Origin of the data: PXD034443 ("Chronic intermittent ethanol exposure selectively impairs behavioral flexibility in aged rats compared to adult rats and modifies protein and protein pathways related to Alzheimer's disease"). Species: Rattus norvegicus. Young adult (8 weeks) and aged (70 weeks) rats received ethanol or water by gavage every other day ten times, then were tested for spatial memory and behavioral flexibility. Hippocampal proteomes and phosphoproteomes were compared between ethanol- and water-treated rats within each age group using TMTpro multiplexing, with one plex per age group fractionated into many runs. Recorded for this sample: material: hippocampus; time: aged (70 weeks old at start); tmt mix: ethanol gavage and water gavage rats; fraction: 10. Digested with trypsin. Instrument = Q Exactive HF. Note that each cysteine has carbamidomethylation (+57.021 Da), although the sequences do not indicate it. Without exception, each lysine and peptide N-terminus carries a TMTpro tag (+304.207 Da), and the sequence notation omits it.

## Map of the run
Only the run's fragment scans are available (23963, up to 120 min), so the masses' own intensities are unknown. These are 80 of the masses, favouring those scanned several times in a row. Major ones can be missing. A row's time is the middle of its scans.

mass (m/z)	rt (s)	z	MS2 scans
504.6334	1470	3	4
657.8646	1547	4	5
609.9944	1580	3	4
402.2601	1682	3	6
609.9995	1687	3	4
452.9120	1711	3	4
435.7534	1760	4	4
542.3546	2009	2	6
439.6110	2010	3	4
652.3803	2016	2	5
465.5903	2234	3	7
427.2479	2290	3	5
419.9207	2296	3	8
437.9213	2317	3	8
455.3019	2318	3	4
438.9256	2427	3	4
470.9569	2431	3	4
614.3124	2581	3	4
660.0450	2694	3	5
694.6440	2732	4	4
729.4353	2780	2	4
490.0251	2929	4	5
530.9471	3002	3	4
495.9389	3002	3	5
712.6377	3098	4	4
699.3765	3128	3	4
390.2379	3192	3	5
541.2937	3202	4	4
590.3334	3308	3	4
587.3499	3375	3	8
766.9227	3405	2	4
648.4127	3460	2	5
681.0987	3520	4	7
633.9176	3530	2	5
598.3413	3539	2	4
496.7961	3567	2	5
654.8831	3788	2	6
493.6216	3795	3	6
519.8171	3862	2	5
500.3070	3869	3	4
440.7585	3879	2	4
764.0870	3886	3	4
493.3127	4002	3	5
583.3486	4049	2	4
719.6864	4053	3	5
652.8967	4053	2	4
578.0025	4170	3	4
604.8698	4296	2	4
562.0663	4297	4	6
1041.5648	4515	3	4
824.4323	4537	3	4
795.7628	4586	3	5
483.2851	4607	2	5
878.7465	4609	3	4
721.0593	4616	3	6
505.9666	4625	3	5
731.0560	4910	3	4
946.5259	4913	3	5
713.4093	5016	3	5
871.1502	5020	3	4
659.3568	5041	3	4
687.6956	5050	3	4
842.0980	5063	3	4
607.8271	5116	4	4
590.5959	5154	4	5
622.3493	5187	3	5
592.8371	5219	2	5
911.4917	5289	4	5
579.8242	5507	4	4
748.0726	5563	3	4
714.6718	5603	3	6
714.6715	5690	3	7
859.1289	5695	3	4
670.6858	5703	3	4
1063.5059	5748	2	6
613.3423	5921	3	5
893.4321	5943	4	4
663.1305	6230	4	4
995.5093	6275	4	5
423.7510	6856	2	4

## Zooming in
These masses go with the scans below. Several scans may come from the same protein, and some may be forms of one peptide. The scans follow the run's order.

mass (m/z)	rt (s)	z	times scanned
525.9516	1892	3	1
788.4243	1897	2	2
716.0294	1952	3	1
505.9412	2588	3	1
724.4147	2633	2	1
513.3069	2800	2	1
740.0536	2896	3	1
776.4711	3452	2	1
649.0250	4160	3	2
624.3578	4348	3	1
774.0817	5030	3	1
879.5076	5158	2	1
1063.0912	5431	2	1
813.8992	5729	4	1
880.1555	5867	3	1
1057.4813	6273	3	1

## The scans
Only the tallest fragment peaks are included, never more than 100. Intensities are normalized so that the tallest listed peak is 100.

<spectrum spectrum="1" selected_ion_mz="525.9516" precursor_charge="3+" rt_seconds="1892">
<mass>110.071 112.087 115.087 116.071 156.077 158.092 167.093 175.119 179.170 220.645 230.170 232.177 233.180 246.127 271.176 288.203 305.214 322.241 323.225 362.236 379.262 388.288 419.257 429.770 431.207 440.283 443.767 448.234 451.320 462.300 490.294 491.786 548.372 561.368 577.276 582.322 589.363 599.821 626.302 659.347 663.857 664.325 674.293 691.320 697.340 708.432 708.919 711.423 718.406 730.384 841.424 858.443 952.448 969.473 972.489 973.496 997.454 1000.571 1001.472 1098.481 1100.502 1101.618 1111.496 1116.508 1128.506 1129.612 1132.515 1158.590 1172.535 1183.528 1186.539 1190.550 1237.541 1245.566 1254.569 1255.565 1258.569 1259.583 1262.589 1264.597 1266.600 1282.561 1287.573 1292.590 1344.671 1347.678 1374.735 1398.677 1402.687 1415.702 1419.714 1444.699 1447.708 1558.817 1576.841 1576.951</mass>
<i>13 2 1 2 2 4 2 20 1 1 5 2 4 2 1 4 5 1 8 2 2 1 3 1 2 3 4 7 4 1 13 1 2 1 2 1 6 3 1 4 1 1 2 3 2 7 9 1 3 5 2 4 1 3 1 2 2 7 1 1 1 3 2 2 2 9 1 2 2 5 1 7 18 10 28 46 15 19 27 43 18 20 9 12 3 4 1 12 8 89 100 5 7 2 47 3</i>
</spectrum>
Proposed peptide: GQVEQANQELR
Confidence in the match: 0.90
Source protein: Laminin subunit beta-2 (Lamb2, P15800)
Identified fragments:
mz,ion
112.087,immonium R-NH3
158.092,y1-NH3+
175.119,y1+
271.176,y2-NH3+
288.203,y2+
305.214,whole tag
362.236,b1+
462.300,a2+
490.294,b2+
561.368,a3+
589.363,b3+
659.347,y5+
718.406,b4+
730.384,y6+
858.443,y7+
969.473,y8-H2O+

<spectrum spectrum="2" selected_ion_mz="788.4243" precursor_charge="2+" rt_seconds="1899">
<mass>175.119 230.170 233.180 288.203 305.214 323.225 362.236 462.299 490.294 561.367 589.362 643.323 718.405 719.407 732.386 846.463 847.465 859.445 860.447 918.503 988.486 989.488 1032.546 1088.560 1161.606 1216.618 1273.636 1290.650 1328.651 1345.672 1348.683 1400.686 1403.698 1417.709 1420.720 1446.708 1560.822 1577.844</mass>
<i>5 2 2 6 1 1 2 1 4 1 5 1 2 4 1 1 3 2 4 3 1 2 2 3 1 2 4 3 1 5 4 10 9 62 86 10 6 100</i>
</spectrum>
The same neutral mass as scan 1, in a different charge state and at about the same time. Shared peaks include that scan's b1+, b2+, b3+, b4+, y1+ and y2+.
Proposed peptide: GQVEQANQELR
Confidence in the match: 0.90
Source protein: Laminin subunit beta-2 (Lamb2, P15800)
Identified fragments:
mz,ion
175.119,y1+
288.203,y2+
305.214,whole tag
362.236,b1+
462.299,a2+
490.294,b2+
561.367,a3+
589.362,b3+
718.405,b4+
846.463,b5+

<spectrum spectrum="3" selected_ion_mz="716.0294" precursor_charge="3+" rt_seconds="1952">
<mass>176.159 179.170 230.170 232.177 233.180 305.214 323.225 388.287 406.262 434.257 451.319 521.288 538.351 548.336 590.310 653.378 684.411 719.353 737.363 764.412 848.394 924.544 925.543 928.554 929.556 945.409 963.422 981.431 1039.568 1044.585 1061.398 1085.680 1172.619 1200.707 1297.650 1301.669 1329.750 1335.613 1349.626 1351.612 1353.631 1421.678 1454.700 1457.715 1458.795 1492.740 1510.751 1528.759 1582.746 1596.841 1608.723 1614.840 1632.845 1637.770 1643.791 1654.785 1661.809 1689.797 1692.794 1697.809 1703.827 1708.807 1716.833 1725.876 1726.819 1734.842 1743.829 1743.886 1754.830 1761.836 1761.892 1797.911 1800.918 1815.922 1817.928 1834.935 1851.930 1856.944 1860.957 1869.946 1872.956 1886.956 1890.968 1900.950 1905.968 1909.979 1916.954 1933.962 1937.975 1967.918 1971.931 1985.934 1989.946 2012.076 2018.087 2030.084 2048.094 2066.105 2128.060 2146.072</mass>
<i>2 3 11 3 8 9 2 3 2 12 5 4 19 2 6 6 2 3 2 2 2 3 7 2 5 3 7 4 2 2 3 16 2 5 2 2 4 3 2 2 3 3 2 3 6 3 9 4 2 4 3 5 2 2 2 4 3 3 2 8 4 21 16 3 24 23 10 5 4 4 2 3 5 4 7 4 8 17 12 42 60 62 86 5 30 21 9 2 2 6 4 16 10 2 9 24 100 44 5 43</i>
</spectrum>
Proposed peptide: ESS(ph)EEDKDSK
Confidence in the match: 0.90
Source protein: Rab-like protein 6 (Rabl6, A6JT87)
Identified fragments:
mz,ion
305.214,whole tag
406.262,a1+
434.257,b1+
451.319,y1+
521.288,b2+
538.351,y2+
590.310,b3-H3PO4+
653.378,y3+
719.353,b4-H3PO4+
764.412,y8-H3PO4++
963.422,b6-H3PO4+
1061.398,b6+
1085.680,y4+
1200.707,y5+
1329.750,y6+
1458.795,y7+
1510.751,b8-H3PO4+
1608.723,b8+
1614.840,y9-H3PO4+
2146.072,parent+

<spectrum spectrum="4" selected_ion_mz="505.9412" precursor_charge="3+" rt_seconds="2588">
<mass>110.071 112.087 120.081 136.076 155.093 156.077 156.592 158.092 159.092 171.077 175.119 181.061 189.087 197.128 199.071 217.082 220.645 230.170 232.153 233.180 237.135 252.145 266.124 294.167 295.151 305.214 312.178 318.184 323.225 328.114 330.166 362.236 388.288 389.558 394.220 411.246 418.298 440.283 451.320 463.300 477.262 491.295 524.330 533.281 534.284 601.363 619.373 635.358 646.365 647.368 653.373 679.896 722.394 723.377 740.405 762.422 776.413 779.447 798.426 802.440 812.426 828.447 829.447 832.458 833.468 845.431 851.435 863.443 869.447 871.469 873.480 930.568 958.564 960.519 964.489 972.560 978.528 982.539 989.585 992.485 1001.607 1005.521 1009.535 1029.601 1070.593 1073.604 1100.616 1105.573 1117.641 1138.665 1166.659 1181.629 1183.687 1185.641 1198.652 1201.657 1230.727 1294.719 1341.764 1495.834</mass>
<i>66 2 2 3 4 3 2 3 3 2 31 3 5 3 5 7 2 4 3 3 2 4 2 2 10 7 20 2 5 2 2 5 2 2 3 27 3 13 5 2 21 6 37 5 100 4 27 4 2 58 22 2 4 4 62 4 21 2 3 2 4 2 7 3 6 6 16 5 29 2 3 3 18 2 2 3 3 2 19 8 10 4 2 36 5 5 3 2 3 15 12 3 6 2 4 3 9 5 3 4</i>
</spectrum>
Proposed peptide: GDGLESELVHR
Confidence in the match: 0.99
Source protein: MIA SH3 domain ER export factor 3 (Mia3, A0ABK0LMS4)
Identified fragments:
mz,ion
110.071,immonium H
112.087,immonium R-NH3
156.592,y2++
158.092,y1-NH3+
175.119,y1+
189.087,int. ES-CO
199.071,int. ES-H2O
217.082,int. ES
237.135,int. VH
294.167,y2-H2O+
295.151,y2-NH3+
305.214,whole tag
312.178,y2+
318.184,y5-H2O++
330.166,int. LES
362.236,b1+
394.220,y3-NH3+
411.246,y3+
477.262,b2+
524.330,y4+
534.284,b3+
619.373,a4+
635.358,y5-H2O+
647.368,b4+
653.373,y5+
722.394,y6-H2O+
723.377,y6-NH3+
740.405,y6+
776.413,b5+
845.431,b6-H2O+
851.435,y7-H2O+
863.443,b6+
869.447,y7+
964.489,a7+
982.539,y8+
992.485,b7+
1105.573,b8+

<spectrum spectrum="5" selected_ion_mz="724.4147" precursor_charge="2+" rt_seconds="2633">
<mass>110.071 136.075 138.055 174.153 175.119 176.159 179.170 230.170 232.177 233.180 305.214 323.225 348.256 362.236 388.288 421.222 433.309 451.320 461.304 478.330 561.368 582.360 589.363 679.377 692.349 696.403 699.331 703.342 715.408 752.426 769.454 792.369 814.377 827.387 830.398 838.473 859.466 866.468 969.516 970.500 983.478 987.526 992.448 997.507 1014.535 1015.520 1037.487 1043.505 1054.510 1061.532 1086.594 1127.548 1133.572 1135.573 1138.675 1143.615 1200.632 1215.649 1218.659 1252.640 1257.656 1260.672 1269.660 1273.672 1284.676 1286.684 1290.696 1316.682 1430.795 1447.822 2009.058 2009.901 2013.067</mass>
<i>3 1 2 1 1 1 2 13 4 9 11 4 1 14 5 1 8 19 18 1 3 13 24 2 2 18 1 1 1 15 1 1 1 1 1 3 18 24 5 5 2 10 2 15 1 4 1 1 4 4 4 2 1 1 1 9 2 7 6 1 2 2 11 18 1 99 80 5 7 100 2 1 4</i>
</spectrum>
Proposed peptide: GVQYNMK
Confidence in the match: 0.99
Source protein: Rab-like protein 6 (Rabl6, A6JT87)
Identified fragments:
mz,ion
136.075,immonium Y
305.214,whole tag
362.236,b1+
433.309,a2+
451.320,y1+
461.304,b2+
561.368,a3+
582.360,y2+
589.363,b3+
679.377,y3-NH3+
696.403,y3+
715.408,parent-H2O++
752.426,b4+
838.473,a5+
859.466,y4+
866.468,b5+
969.516,a6+
970.500,y5-NH3+
987.526,y5+
997.507,b6+
1086.594,y6+
1447.822,parent+

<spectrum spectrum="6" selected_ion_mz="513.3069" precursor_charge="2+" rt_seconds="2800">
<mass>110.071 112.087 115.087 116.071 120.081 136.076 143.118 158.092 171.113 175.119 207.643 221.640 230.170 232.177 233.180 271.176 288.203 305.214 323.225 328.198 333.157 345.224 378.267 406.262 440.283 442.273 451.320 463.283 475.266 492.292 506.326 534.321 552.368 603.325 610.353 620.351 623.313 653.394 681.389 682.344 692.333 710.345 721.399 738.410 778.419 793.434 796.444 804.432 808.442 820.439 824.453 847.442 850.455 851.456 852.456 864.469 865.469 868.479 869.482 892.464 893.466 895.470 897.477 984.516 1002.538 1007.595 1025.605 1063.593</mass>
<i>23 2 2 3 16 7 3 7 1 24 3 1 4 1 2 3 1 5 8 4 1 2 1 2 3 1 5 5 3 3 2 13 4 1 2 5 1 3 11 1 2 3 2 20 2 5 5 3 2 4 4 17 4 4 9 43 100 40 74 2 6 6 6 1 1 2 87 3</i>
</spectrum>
Proposed peptide: TGAFGLR
Confidence in the match: 0.99
Source protein: Laminin subunit beta-2 (Lamb2, P15800)
Identified fragments:
mz,ion
112.087,immonium R-NH3
120.081,immonium F
158.092,y1-NH3+
175.119,y1+
271.176,y2-NH3+
288.203,y2+
305.214,whole tag
328.198,y3-NH3+
345.224,y3+
378.267,a1+
406.262,b1+
463.283,b2+
475.266,y4-NH3+
492.292,y4+
506.326,a3+
534.321,b3+
603.325,y6-NH3+
620.351,y6+
653.394,a4+
681.389,b4+
738.410,b5+
1025.605,parent+

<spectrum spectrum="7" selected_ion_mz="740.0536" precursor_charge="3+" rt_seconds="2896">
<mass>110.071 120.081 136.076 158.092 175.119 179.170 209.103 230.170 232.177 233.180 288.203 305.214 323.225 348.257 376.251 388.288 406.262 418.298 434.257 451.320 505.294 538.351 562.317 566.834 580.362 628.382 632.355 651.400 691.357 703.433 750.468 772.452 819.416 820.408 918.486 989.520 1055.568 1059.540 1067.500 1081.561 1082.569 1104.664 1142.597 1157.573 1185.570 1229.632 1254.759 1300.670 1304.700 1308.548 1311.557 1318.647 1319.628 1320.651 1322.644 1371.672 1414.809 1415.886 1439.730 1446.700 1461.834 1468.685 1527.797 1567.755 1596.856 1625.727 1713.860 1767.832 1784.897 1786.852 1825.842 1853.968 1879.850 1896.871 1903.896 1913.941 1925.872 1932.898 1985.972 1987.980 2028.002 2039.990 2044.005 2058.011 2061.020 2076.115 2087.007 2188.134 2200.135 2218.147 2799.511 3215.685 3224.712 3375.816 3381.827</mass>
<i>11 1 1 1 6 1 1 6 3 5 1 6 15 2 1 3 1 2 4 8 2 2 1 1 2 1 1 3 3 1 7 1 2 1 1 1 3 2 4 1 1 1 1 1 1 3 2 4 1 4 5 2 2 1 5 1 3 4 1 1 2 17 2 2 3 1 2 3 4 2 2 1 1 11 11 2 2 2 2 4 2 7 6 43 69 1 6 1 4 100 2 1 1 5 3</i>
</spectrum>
Proposed peptide: EAGEQVASSPADVAEK, carrying a sodium ion in place of a proton (+21.982 Da) at an undetermined site
Confidence in the match: 0.90
Source protein: 3-hydroxyisobutyrate dehydrogenase, mitochondrial (Hibadh, P29266)
Identified fragments:
mz,ion
305.214,whole tag
406.262,a1+
434.257,b1+
451.320,y1+
505.294,b2+
562.317,b3+
580.362,y2+
651.400,y3+
691.357,b4+
750.468,y4+
819.416,b5+
820.408,y13-NH3++
918.486,b6+
989.520,b7+
1055.568,y7+
1142.597,y8+
1229.632,y9+
1300.670,y10+
1468.685,b12+
1527.797,y12+
1567.755,b13+
1713.860,y14+
1767.832,b15+
1784.897,y15+
2218.147,parent+

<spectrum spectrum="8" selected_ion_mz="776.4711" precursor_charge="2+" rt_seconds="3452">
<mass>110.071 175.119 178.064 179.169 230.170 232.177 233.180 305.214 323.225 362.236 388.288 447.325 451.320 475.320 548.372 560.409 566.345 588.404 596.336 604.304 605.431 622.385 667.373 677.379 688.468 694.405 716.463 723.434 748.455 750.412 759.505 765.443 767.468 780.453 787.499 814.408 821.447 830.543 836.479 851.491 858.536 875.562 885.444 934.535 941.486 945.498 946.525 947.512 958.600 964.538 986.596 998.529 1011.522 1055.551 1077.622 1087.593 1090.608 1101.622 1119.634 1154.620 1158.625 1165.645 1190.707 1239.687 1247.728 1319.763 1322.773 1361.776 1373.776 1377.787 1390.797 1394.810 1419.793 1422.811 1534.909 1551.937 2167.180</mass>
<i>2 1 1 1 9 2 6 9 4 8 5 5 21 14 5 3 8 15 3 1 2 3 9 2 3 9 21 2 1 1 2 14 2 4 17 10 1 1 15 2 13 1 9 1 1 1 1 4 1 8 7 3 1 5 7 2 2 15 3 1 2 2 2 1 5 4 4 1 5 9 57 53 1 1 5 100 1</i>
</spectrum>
Proposed peptide: GLLQAAQDK
Confidence in the match: 0.99
Source protein: Laminin subunit beta-2 (Lamb2, P15800)
Identified fragments:
mz,ion
305.214,whole tag
362.236,b1+
447.325,a2+
451.320,y1+
475.320,b2+
560.409,a3+
566.345,y2+
588.404,b3+
677.379,y3-NH3+
688.468,a4+
694.405,y3+
716.463,b4+
759.505,a5+
765.443,y4+
767.468,parent-H2O++
787.499,b5+
830.543,a6+
836.479,y5+
858.536,b6+
946.525,y6-H2O+
947.512,y6-NH3+
958.600,a7+
964.538,y6+
986.596,b7+
1077.622,y7+
1101.622,b8+
1190.707,y8+
1551.937,parent+

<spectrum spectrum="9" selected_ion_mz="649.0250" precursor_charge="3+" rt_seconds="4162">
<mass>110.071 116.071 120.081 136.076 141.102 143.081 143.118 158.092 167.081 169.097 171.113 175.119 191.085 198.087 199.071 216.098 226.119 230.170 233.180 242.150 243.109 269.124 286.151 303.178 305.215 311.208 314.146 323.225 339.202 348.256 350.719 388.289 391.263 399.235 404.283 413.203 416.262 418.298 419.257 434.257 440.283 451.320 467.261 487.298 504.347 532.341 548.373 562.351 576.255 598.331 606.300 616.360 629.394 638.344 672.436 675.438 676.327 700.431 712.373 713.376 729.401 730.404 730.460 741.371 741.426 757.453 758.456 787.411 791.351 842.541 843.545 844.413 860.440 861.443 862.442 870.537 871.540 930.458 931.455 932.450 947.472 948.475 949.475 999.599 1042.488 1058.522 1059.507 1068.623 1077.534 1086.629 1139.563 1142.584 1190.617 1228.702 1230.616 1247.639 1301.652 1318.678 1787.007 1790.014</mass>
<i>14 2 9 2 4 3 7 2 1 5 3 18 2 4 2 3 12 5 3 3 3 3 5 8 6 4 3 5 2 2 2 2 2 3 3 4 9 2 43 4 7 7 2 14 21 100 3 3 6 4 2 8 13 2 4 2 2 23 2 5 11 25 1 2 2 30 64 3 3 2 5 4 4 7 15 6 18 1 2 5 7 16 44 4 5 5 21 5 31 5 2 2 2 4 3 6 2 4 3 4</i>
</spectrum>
Proposed peptide: NIPAGLQSMNQALQR
Confidence in the match: 0.99
Source protein: Rab-like protein 6 (Rabl6, A6JT87)
Identified fragments:
mz,ion
158.092,y1-NH3+
175.119,y1+
226.119,int. PAG
242.150,int. AGL
286.151,y2-NH3+
303.178,y2+
305.215,whole tag
314.146,int. NQA
339.202,int. IPAG
391.263,a1+
399.235,y3-NH3+
416.262,y3+
419.257,b1+
467.261,int. PAGLQ
487.298,y4+
504.347,a2+
532.341,b2+
598.331,y5-NH3+
629.394,b3+
672.436,a4+
700.431,b4+
712.373,y6-NH3+
729.401,y6+
757.453,b5+
842.541,a6+
860.440,y7+
870.537,b6+
947.472,y8+

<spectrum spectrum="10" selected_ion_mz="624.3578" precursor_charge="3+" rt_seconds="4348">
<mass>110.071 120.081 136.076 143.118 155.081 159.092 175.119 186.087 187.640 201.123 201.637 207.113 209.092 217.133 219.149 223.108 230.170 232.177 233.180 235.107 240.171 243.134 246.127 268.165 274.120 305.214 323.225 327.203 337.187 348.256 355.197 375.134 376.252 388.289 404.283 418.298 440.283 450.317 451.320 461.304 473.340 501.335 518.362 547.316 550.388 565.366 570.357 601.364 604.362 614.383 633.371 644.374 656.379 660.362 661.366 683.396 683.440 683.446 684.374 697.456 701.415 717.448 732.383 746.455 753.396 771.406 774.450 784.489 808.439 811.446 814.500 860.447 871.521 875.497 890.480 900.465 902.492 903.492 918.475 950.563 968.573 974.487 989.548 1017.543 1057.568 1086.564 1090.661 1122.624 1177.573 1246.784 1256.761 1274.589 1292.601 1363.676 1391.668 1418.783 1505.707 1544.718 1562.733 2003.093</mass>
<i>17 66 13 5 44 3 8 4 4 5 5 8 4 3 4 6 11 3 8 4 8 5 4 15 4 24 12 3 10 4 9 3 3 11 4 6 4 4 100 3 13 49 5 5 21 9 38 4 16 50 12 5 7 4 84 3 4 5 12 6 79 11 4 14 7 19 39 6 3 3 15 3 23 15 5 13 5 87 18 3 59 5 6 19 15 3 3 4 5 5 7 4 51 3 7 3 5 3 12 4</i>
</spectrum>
Proposed peptide: PVCLEPGLSYK
Confidence in the match: 0.99
Source protein: Laminin subunit beta-2 (Lamb2, P15800)
Identified fragments:
mz,ion
136.076,immonium Y
155.081,int. PG
201.123,int. LS
243.134,int. LE
246.127,int. CL-CO
268.165,int. PGL
274.120,int. CL
305.214,whole tag
355.197,int. PGLS
451.320,y1+
473.340,a2+
501.335,b2+
614.383,y2+
633.371,a3+
661.366,b3+
701.415,y3+
746.455,a4+
774.450,b4+
814.500,y4+
871.521,y5+
875.497,a5+
903.492,b5+
950.563,y6-H2O+
968.573,y6+
1057.568,b7+

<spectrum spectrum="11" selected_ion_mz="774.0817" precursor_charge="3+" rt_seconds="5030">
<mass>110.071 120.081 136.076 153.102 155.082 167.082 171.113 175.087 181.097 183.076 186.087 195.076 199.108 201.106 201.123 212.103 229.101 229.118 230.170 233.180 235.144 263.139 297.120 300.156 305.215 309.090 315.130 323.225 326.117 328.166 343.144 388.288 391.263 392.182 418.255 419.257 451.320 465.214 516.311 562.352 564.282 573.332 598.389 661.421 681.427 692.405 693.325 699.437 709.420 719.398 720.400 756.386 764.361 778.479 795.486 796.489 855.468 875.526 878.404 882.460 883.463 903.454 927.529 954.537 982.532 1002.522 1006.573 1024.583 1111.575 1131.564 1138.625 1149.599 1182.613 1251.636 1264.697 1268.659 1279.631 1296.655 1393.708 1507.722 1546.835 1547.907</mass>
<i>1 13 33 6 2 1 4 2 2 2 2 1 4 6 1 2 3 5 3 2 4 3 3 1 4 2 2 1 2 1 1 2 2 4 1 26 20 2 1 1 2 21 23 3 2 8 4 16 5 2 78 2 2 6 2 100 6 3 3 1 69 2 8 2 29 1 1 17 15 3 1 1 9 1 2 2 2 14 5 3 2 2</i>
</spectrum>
Proposed peptide: NPGFYVEANPMPTFK
Confidence in the match: 0.99
Source protein: 1-phosphatidylinositol 4,5-bisphosphate phosphodiesterase gamma-1 (Plcg1, P10686)
Identified fragments:
mz,ion
120.081,immonium F
136.076,immonium Y
155.082,int. PG
171.113,int. PT-CO
181.097,int. PT-H2O
186.087,int. AN
199.108,int. PT
201.106,int. PM-CO
201.123,int. VE-CO
212.103,int. NP
229.101,int. PM
229.118,int. VE
235.144,int. YV-CO
263.139,int. YV
297.120,int. EAN-H2O
300.156,int. VEA
305.215,whole tag
315.130,int. EAN
343.144,int. NPM
391.263,a1+
392.182,int. YVE
419.257,b1+
451.320,y1+
465.214,int. PGFY
516.311,b2+
564.282,int. PGFYV
573.332,b3+
598.389,y2+
681.427,y3-H2O+
692.405,a4+
693.325,int. PGFYVE
699.437,y3+
719.398,y10++
720.400,b4+
778.479,y4-H2O+
796.489,y4+
855.468,a5+
883.463,b5+
927.529,y5+
954.537,a6+
982.532,b6+
1006.573,y6-H2O+
1024.583,y6+
1111.575,b7+
1138.625,y7+
1182.613,b8+
1268.659,a9+
1279.631,b9-NH3+
1296.655,b9+
1393.708,b10+
1507.722,b11-NH3+

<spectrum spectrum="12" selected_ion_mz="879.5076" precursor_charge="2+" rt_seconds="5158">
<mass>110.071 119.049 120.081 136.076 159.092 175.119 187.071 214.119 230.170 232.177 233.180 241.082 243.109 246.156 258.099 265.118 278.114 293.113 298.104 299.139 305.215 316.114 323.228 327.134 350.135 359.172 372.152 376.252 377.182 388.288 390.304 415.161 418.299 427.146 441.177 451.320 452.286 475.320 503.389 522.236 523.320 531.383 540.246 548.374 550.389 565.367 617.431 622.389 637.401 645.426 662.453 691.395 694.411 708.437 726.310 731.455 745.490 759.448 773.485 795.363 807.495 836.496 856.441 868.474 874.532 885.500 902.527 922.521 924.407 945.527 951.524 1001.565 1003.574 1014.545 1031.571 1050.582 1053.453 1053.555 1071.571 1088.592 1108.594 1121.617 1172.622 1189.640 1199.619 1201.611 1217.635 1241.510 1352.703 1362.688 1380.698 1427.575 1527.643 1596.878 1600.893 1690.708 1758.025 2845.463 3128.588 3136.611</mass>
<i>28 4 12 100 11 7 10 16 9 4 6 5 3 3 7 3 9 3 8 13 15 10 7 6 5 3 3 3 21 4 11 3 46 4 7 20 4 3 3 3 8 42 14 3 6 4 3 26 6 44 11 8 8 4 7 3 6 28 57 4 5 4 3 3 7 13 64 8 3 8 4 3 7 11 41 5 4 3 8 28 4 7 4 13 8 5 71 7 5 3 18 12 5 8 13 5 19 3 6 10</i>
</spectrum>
Proposed peptide: FIEIDQAWK
Confidence in the match: 0.90
Source protein: DnaJ homolog subfamily C member 24 (Dnajc24, F1M2S2)
Identified fragments:
mz,ion
120.081,immonium F
159.092,immonium W
305.215,whole tag
451.320,y1+
452.286,b1+
565.367,b2+
637.401,y2+
694.411,b3+
708.437,y3+
807.495,b4+
836.496,y4+
922.521,b5+
951.524,y5+
1050.582,b6+
1121.617,b7+

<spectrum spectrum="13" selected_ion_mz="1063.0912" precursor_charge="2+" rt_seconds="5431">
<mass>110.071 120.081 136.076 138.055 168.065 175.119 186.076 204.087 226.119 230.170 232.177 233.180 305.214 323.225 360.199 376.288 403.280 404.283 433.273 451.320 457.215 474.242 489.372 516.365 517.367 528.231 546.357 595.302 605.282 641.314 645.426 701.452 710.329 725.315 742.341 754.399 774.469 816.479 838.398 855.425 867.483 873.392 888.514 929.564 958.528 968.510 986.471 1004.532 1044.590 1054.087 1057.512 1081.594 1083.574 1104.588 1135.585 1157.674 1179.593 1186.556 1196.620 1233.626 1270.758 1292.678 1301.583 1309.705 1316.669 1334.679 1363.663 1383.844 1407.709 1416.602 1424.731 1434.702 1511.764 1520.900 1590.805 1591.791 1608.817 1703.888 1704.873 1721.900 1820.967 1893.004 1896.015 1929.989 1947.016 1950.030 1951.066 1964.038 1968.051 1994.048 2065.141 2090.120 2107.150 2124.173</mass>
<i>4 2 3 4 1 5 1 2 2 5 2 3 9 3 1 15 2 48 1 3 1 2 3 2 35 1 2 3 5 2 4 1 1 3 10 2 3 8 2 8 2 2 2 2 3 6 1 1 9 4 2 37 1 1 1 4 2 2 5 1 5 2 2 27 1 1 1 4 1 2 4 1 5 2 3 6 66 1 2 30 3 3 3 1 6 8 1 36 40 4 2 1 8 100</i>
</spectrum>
Proposed peptide: VLPSDLDLLLHMNNAR
Confidence in the match: 0.99
Source protein: Protein THEM6 (Them6, Q5XIE1)
Identified fragments:
mz,ion
110.071,immonium H
175.119,y1+
305.214,whole tag
360.199,y3+
376.288,a1+
404.283,b1+
457.215,y4-NH3+
474.242,y4+
489.372,a2+
517.367,b2+
528.231,int. PSDLD
605.282,y5+
641.314,int. PSDLDL
701.452,b4+
725.315,y6-NH3+
742.341,y6+
816.479,b5+
838.398,y7-NH3+
855.425,y7+
929.564,b6+
968.510,y8+
1044.590,b7+
1054.087,parent-H2O++
1081.594,y9+
1157.674,b8+
1179.593,y10-NH3+
1196.620,y10+
1270.758,b9+
1292.678,y11-NH3+
1309.705,y11+
1383.844,b10+
1407.709,y12-NH3+
1424.731,y12+
1511.764,y13+
1520.900,b11+
1590.805,y14-H2O+
1591.791,y14-NH3+
1608.817,y14+
1703.888,y15-H2O+
1704.873,y15-NH3+
1721.900,y15+
1951.066,b15+

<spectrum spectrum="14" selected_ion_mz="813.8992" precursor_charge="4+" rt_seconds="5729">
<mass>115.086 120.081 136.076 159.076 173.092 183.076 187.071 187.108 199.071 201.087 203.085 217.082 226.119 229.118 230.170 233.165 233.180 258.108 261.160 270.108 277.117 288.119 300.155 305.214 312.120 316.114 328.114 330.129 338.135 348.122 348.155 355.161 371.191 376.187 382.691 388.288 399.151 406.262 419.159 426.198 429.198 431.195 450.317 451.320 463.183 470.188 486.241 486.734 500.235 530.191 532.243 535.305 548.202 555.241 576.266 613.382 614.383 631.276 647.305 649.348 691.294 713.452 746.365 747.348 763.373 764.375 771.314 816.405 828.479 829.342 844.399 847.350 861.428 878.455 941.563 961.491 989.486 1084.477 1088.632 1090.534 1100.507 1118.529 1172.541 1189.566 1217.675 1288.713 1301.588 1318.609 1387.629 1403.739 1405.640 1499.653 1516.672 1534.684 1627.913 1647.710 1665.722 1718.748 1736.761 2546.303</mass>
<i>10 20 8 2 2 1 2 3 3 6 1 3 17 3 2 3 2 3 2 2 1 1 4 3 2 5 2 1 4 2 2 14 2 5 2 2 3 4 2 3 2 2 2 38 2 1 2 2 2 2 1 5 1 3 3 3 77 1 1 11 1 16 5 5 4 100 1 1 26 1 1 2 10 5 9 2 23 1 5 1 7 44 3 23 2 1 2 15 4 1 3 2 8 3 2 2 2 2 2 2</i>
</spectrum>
Proposed peptide: TENDPQEAESEMALDAEFLDVYK
Confidence in the match: 0.99
Source protein: Rab-like protein 6 (Rabl6, A6JT87)
Identified fragments:
mz,ion
120.081,immonium F
136.076,immonium Y
159.076,int. DA-CO
173.092,int. EA-CO
183.076,int. EA-H2O
187.071,int. DA
199.071,int. ES-H2O
201.087,int. EA
203.085,int. MA
217.082,int. ES
226.119,int. PQ
229.118,int. LD
233.165,int. FL-CO
258.108,int. QE
261.160,int. FL
270.108,int. AES-H2O
277.117,int. EF
288.119,int. AES
300.155,int. ALD
305.214,whole tag
312.120,int. EAE-H2O
316.114,int. DAE
330.129,int. EAE
348.122,int. SEM
348.155,int. AEF
355.161,int. PQE
371.191,int. ALDA
376.187,int. FLD
406.262,b1+
419.159,int. SEMA
426.198,int. PQEA
429.198,int. LDAE
431.195,int. MALD
451.320,y1+
463.183,int. DAEF
470.188,int. DPQE
535.305,b2+
555.241,int. PQEAE
614.383,y2+
649.348,b3+
713.452,y3+
746.365,b4-H2O+
747.348,b4-NH3+
764.375,b4+
828.479,y4+
844.399,b5-NH3+
861.428,b5+
941.563,y5+
961.491,a6+
989.486,b6+
1088.632,y6+
1090.534,a7+
1118.529,b7+
1172.541,b8-NH3+
1189.566,b8+
1217.675,y7+
1288.713,y8+
1301.588,b9-NH3+
1318.609,b9+
1387.629,b10-H2O+
1403.739,y9+
1405.640,b10+
1516.672,b11-H2O+
1534.684,b11+
1647.710,b12-H2O+
1665.722,b12+
1718.748,b13-H2O+
1736.761,b13+

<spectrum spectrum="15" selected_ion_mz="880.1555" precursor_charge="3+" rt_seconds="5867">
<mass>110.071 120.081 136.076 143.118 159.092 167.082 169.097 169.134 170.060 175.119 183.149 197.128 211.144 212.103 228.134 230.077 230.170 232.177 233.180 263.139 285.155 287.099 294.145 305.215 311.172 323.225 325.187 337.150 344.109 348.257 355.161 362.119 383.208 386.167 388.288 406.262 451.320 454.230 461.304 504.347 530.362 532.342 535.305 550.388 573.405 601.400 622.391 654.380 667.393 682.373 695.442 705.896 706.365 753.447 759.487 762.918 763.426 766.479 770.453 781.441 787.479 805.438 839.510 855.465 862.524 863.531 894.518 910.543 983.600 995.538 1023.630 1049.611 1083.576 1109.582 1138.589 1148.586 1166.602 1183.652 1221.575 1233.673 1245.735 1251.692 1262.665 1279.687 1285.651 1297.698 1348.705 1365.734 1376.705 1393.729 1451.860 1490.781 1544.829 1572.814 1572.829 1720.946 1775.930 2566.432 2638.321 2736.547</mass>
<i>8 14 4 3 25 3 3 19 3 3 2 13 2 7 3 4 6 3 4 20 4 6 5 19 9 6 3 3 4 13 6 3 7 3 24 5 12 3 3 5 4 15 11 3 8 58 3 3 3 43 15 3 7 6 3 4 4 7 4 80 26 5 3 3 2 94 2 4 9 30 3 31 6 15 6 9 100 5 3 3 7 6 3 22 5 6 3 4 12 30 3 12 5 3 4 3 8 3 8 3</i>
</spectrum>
Proposed peptide: TEFVVDNGLNPVWPAKPF
Confidence in the match: 0.99
Source protein: 1-phosphatidylinositol 4,5-bisphosphate phosphodiesterase gamma-1 (Plcg1, P10686)
Identified fragments:
mz,ion
120.081,immonium F
159.092,immonium W
169.097,int. PA
169.134,int. PV-CO
197.128,int. PV
212.103,int. NP
228.134,int. LN
230.077,int. DN
263.139,y2+
285.155,int. NGL
287.099,int. DNG
305.215,whole tag
311.172,int. NPV
325.187,int. LNP
383.208,int. PVW
386.167,int. VDNG
406.262,b1+
504.347,int. AK
530.362,int. KP
535.305,b2+
601.400,int. PAK
654.380,a3+
682.373,b3+
695.442,y3+
753.447,a4+
763.426,b4-H2O+
766.479,y4+
781.441,b4+
787.479,int. WPAK
863.531,y5+
983.600,int. PVWPAK
995.538,b6+
1049.611,y6+
1109.582,b7+
1148.586,b8-H2O+
1166.602,b8+
1245.735,y8+
1251.692,a9+
1262.665,b9-NH3+
1279.687,b9+
1365.734,a10+
1376.705,b10-NH3+
1393.729,b10+
1490.781,b11+
1572.829,b12-NH3+
1775.930,b13+

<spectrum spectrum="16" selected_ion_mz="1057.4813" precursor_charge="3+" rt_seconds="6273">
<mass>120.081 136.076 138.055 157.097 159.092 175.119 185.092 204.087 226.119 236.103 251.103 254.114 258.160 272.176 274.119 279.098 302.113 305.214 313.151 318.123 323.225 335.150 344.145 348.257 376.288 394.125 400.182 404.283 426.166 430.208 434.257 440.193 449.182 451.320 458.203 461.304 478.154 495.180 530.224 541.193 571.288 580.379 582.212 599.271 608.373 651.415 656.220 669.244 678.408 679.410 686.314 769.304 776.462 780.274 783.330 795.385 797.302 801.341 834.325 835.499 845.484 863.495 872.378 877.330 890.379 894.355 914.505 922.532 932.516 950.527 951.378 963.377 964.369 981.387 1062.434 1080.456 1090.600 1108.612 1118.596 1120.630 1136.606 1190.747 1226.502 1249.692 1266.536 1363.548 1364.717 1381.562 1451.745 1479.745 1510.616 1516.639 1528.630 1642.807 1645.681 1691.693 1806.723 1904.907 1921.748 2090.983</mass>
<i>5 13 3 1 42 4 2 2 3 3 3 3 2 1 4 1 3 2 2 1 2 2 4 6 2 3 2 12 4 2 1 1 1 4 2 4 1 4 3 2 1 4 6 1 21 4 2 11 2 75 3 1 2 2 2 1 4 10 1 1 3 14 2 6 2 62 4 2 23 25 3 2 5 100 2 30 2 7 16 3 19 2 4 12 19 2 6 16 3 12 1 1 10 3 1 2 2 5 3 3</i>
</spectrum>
Proposed peptide: VGFAPSSWIDDYFDWVSPQSSCCR
Confidence in the match: 0.99
Source protein: NPC intracellular cholesterol transporter 1 (Npc1, G3V7K5)
Identified fragments:
mz,ion
120.081,immonium F
136.076,immonium Y
157.097,int. PS-CO
159.092,immonium W
175.119,y1+
185.092,int. PS
226.119,int. PQ
251.103,int. DY-CO
274.119,int. SW
279.098,int. DY
302.113,int. DW
305.214,whole tag
313.151,int. SPQ
318.123,y2-NH3+
335.150,y2+
344.145,int. IDD
376.288,a1+
394.125,int. DDY
400.182,int. SPQS
404.283,b1+
426.166,int. DYF
449.182,int. FDW
458.203,int. PSSW
461.304,b2+
478.154,y3-NH3+
495.180,y3+
530.224,int. WIDD
541.193,int. DDYF
571.288,int. PSSWI
580.379,a3+
582.212,y4+
608.373,b3+
651.415,a4+
669.244,y5+
679.410,b4+
686.314,int. PSSWID
776.462,b5+
780.274,y6-NH3+
797.302,y6+
835.499,a6+
845.484,b6-H2O+
863.495,b6+
877.330,y7-NH3+
894.355,y7+
922.532,a7+
932.516,b7-H2O+
950.527,b7+
963.377,y8-H2O+
964.369,y8-NH3+
981.387,y8+
1080.456,y9+
1108.612,a8+
1118.596,b8-H2O+
1136.606,b8+
1249.692,b9+
1266.536,y10+
1363.548,y11-H2O+
1364.717,b10+
1381.562,y11+
1451.745,a11+
1479.745,b11+
1510.616,y12-H2O+
1528.630,y12+
1642.807,b12+
1691.693,y13+
1806.723,y14+
1904.907,b14+
1921.748,y15+
2090.983,b15+

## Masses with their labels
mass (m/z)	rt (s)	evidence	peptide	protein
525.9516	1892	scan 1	GQVEQANQELR	Lamb2
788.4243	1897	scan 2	GQVEQANQELR	Lamb2
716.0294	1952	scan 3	ESS(ph)EEDKDSK	Rabl6
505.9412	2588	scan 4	GDGLESELVHR	Mia3
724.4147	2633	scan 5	GVQYNMK	Rabl6
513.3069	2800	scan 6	TGAFGLR	Lamb2
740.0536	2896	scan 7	EAGEQVASSPADVAEK with a sodium ion in place of a proton (+21.982 Da) (unlocalised)	Hibadh
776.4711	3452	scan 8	GLLQAAQDK	Lamb2
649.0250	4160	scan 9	NIPAGLQSMNQALQR	Rabl6
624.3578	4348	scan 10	PVCLEPGLSYK	Lamb2
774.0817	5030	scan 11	NPGFYVEANPMPTFK	Plcg1
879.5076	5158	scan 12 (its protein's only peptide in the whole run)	FIEIDQAWK	Dnajc24 (rests on one peptide)
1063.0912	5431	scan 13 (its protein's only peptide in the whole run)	VLPSDLDLLLHMNNAR	Them6 (rests on one peptide)
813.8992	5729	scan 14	TENDPQEAESEMALDAEFLDVYK	Rabl6
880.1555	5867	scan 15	TEFVVDNGLNPVWPAKPF	Plcg1
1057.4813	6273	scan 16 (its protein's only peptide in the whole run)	VGFAPSSWIDDYFDWVSPQSSCCR	Npc1 (rests on one peptide)

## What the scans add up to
- Scans 1, 2, 6, 8 and 10: 4 peptides of Laminin subunit beta-2 (Lamb2, P15800). These scans cover residues 683-693, 857-863, 1506-1516 and 1743-1751 of its 1801 residues.
- Scans 3, 5, 9 and 14: 4 peptides of Rab-like protein 6 (Rabl6, A6JT87). These scans cover residues 20-34, 39-45, 116-138 and 642-651 of its 731 residues.
- Scans 11 and 15: 2 peptides of 1-phosphatidylinositol 4,5-bisphosphate phosphodiesterase gamma-1 (Plcg1, P10686). These scans cover residues 779-793 and 1128-1145 of its 1290 residues.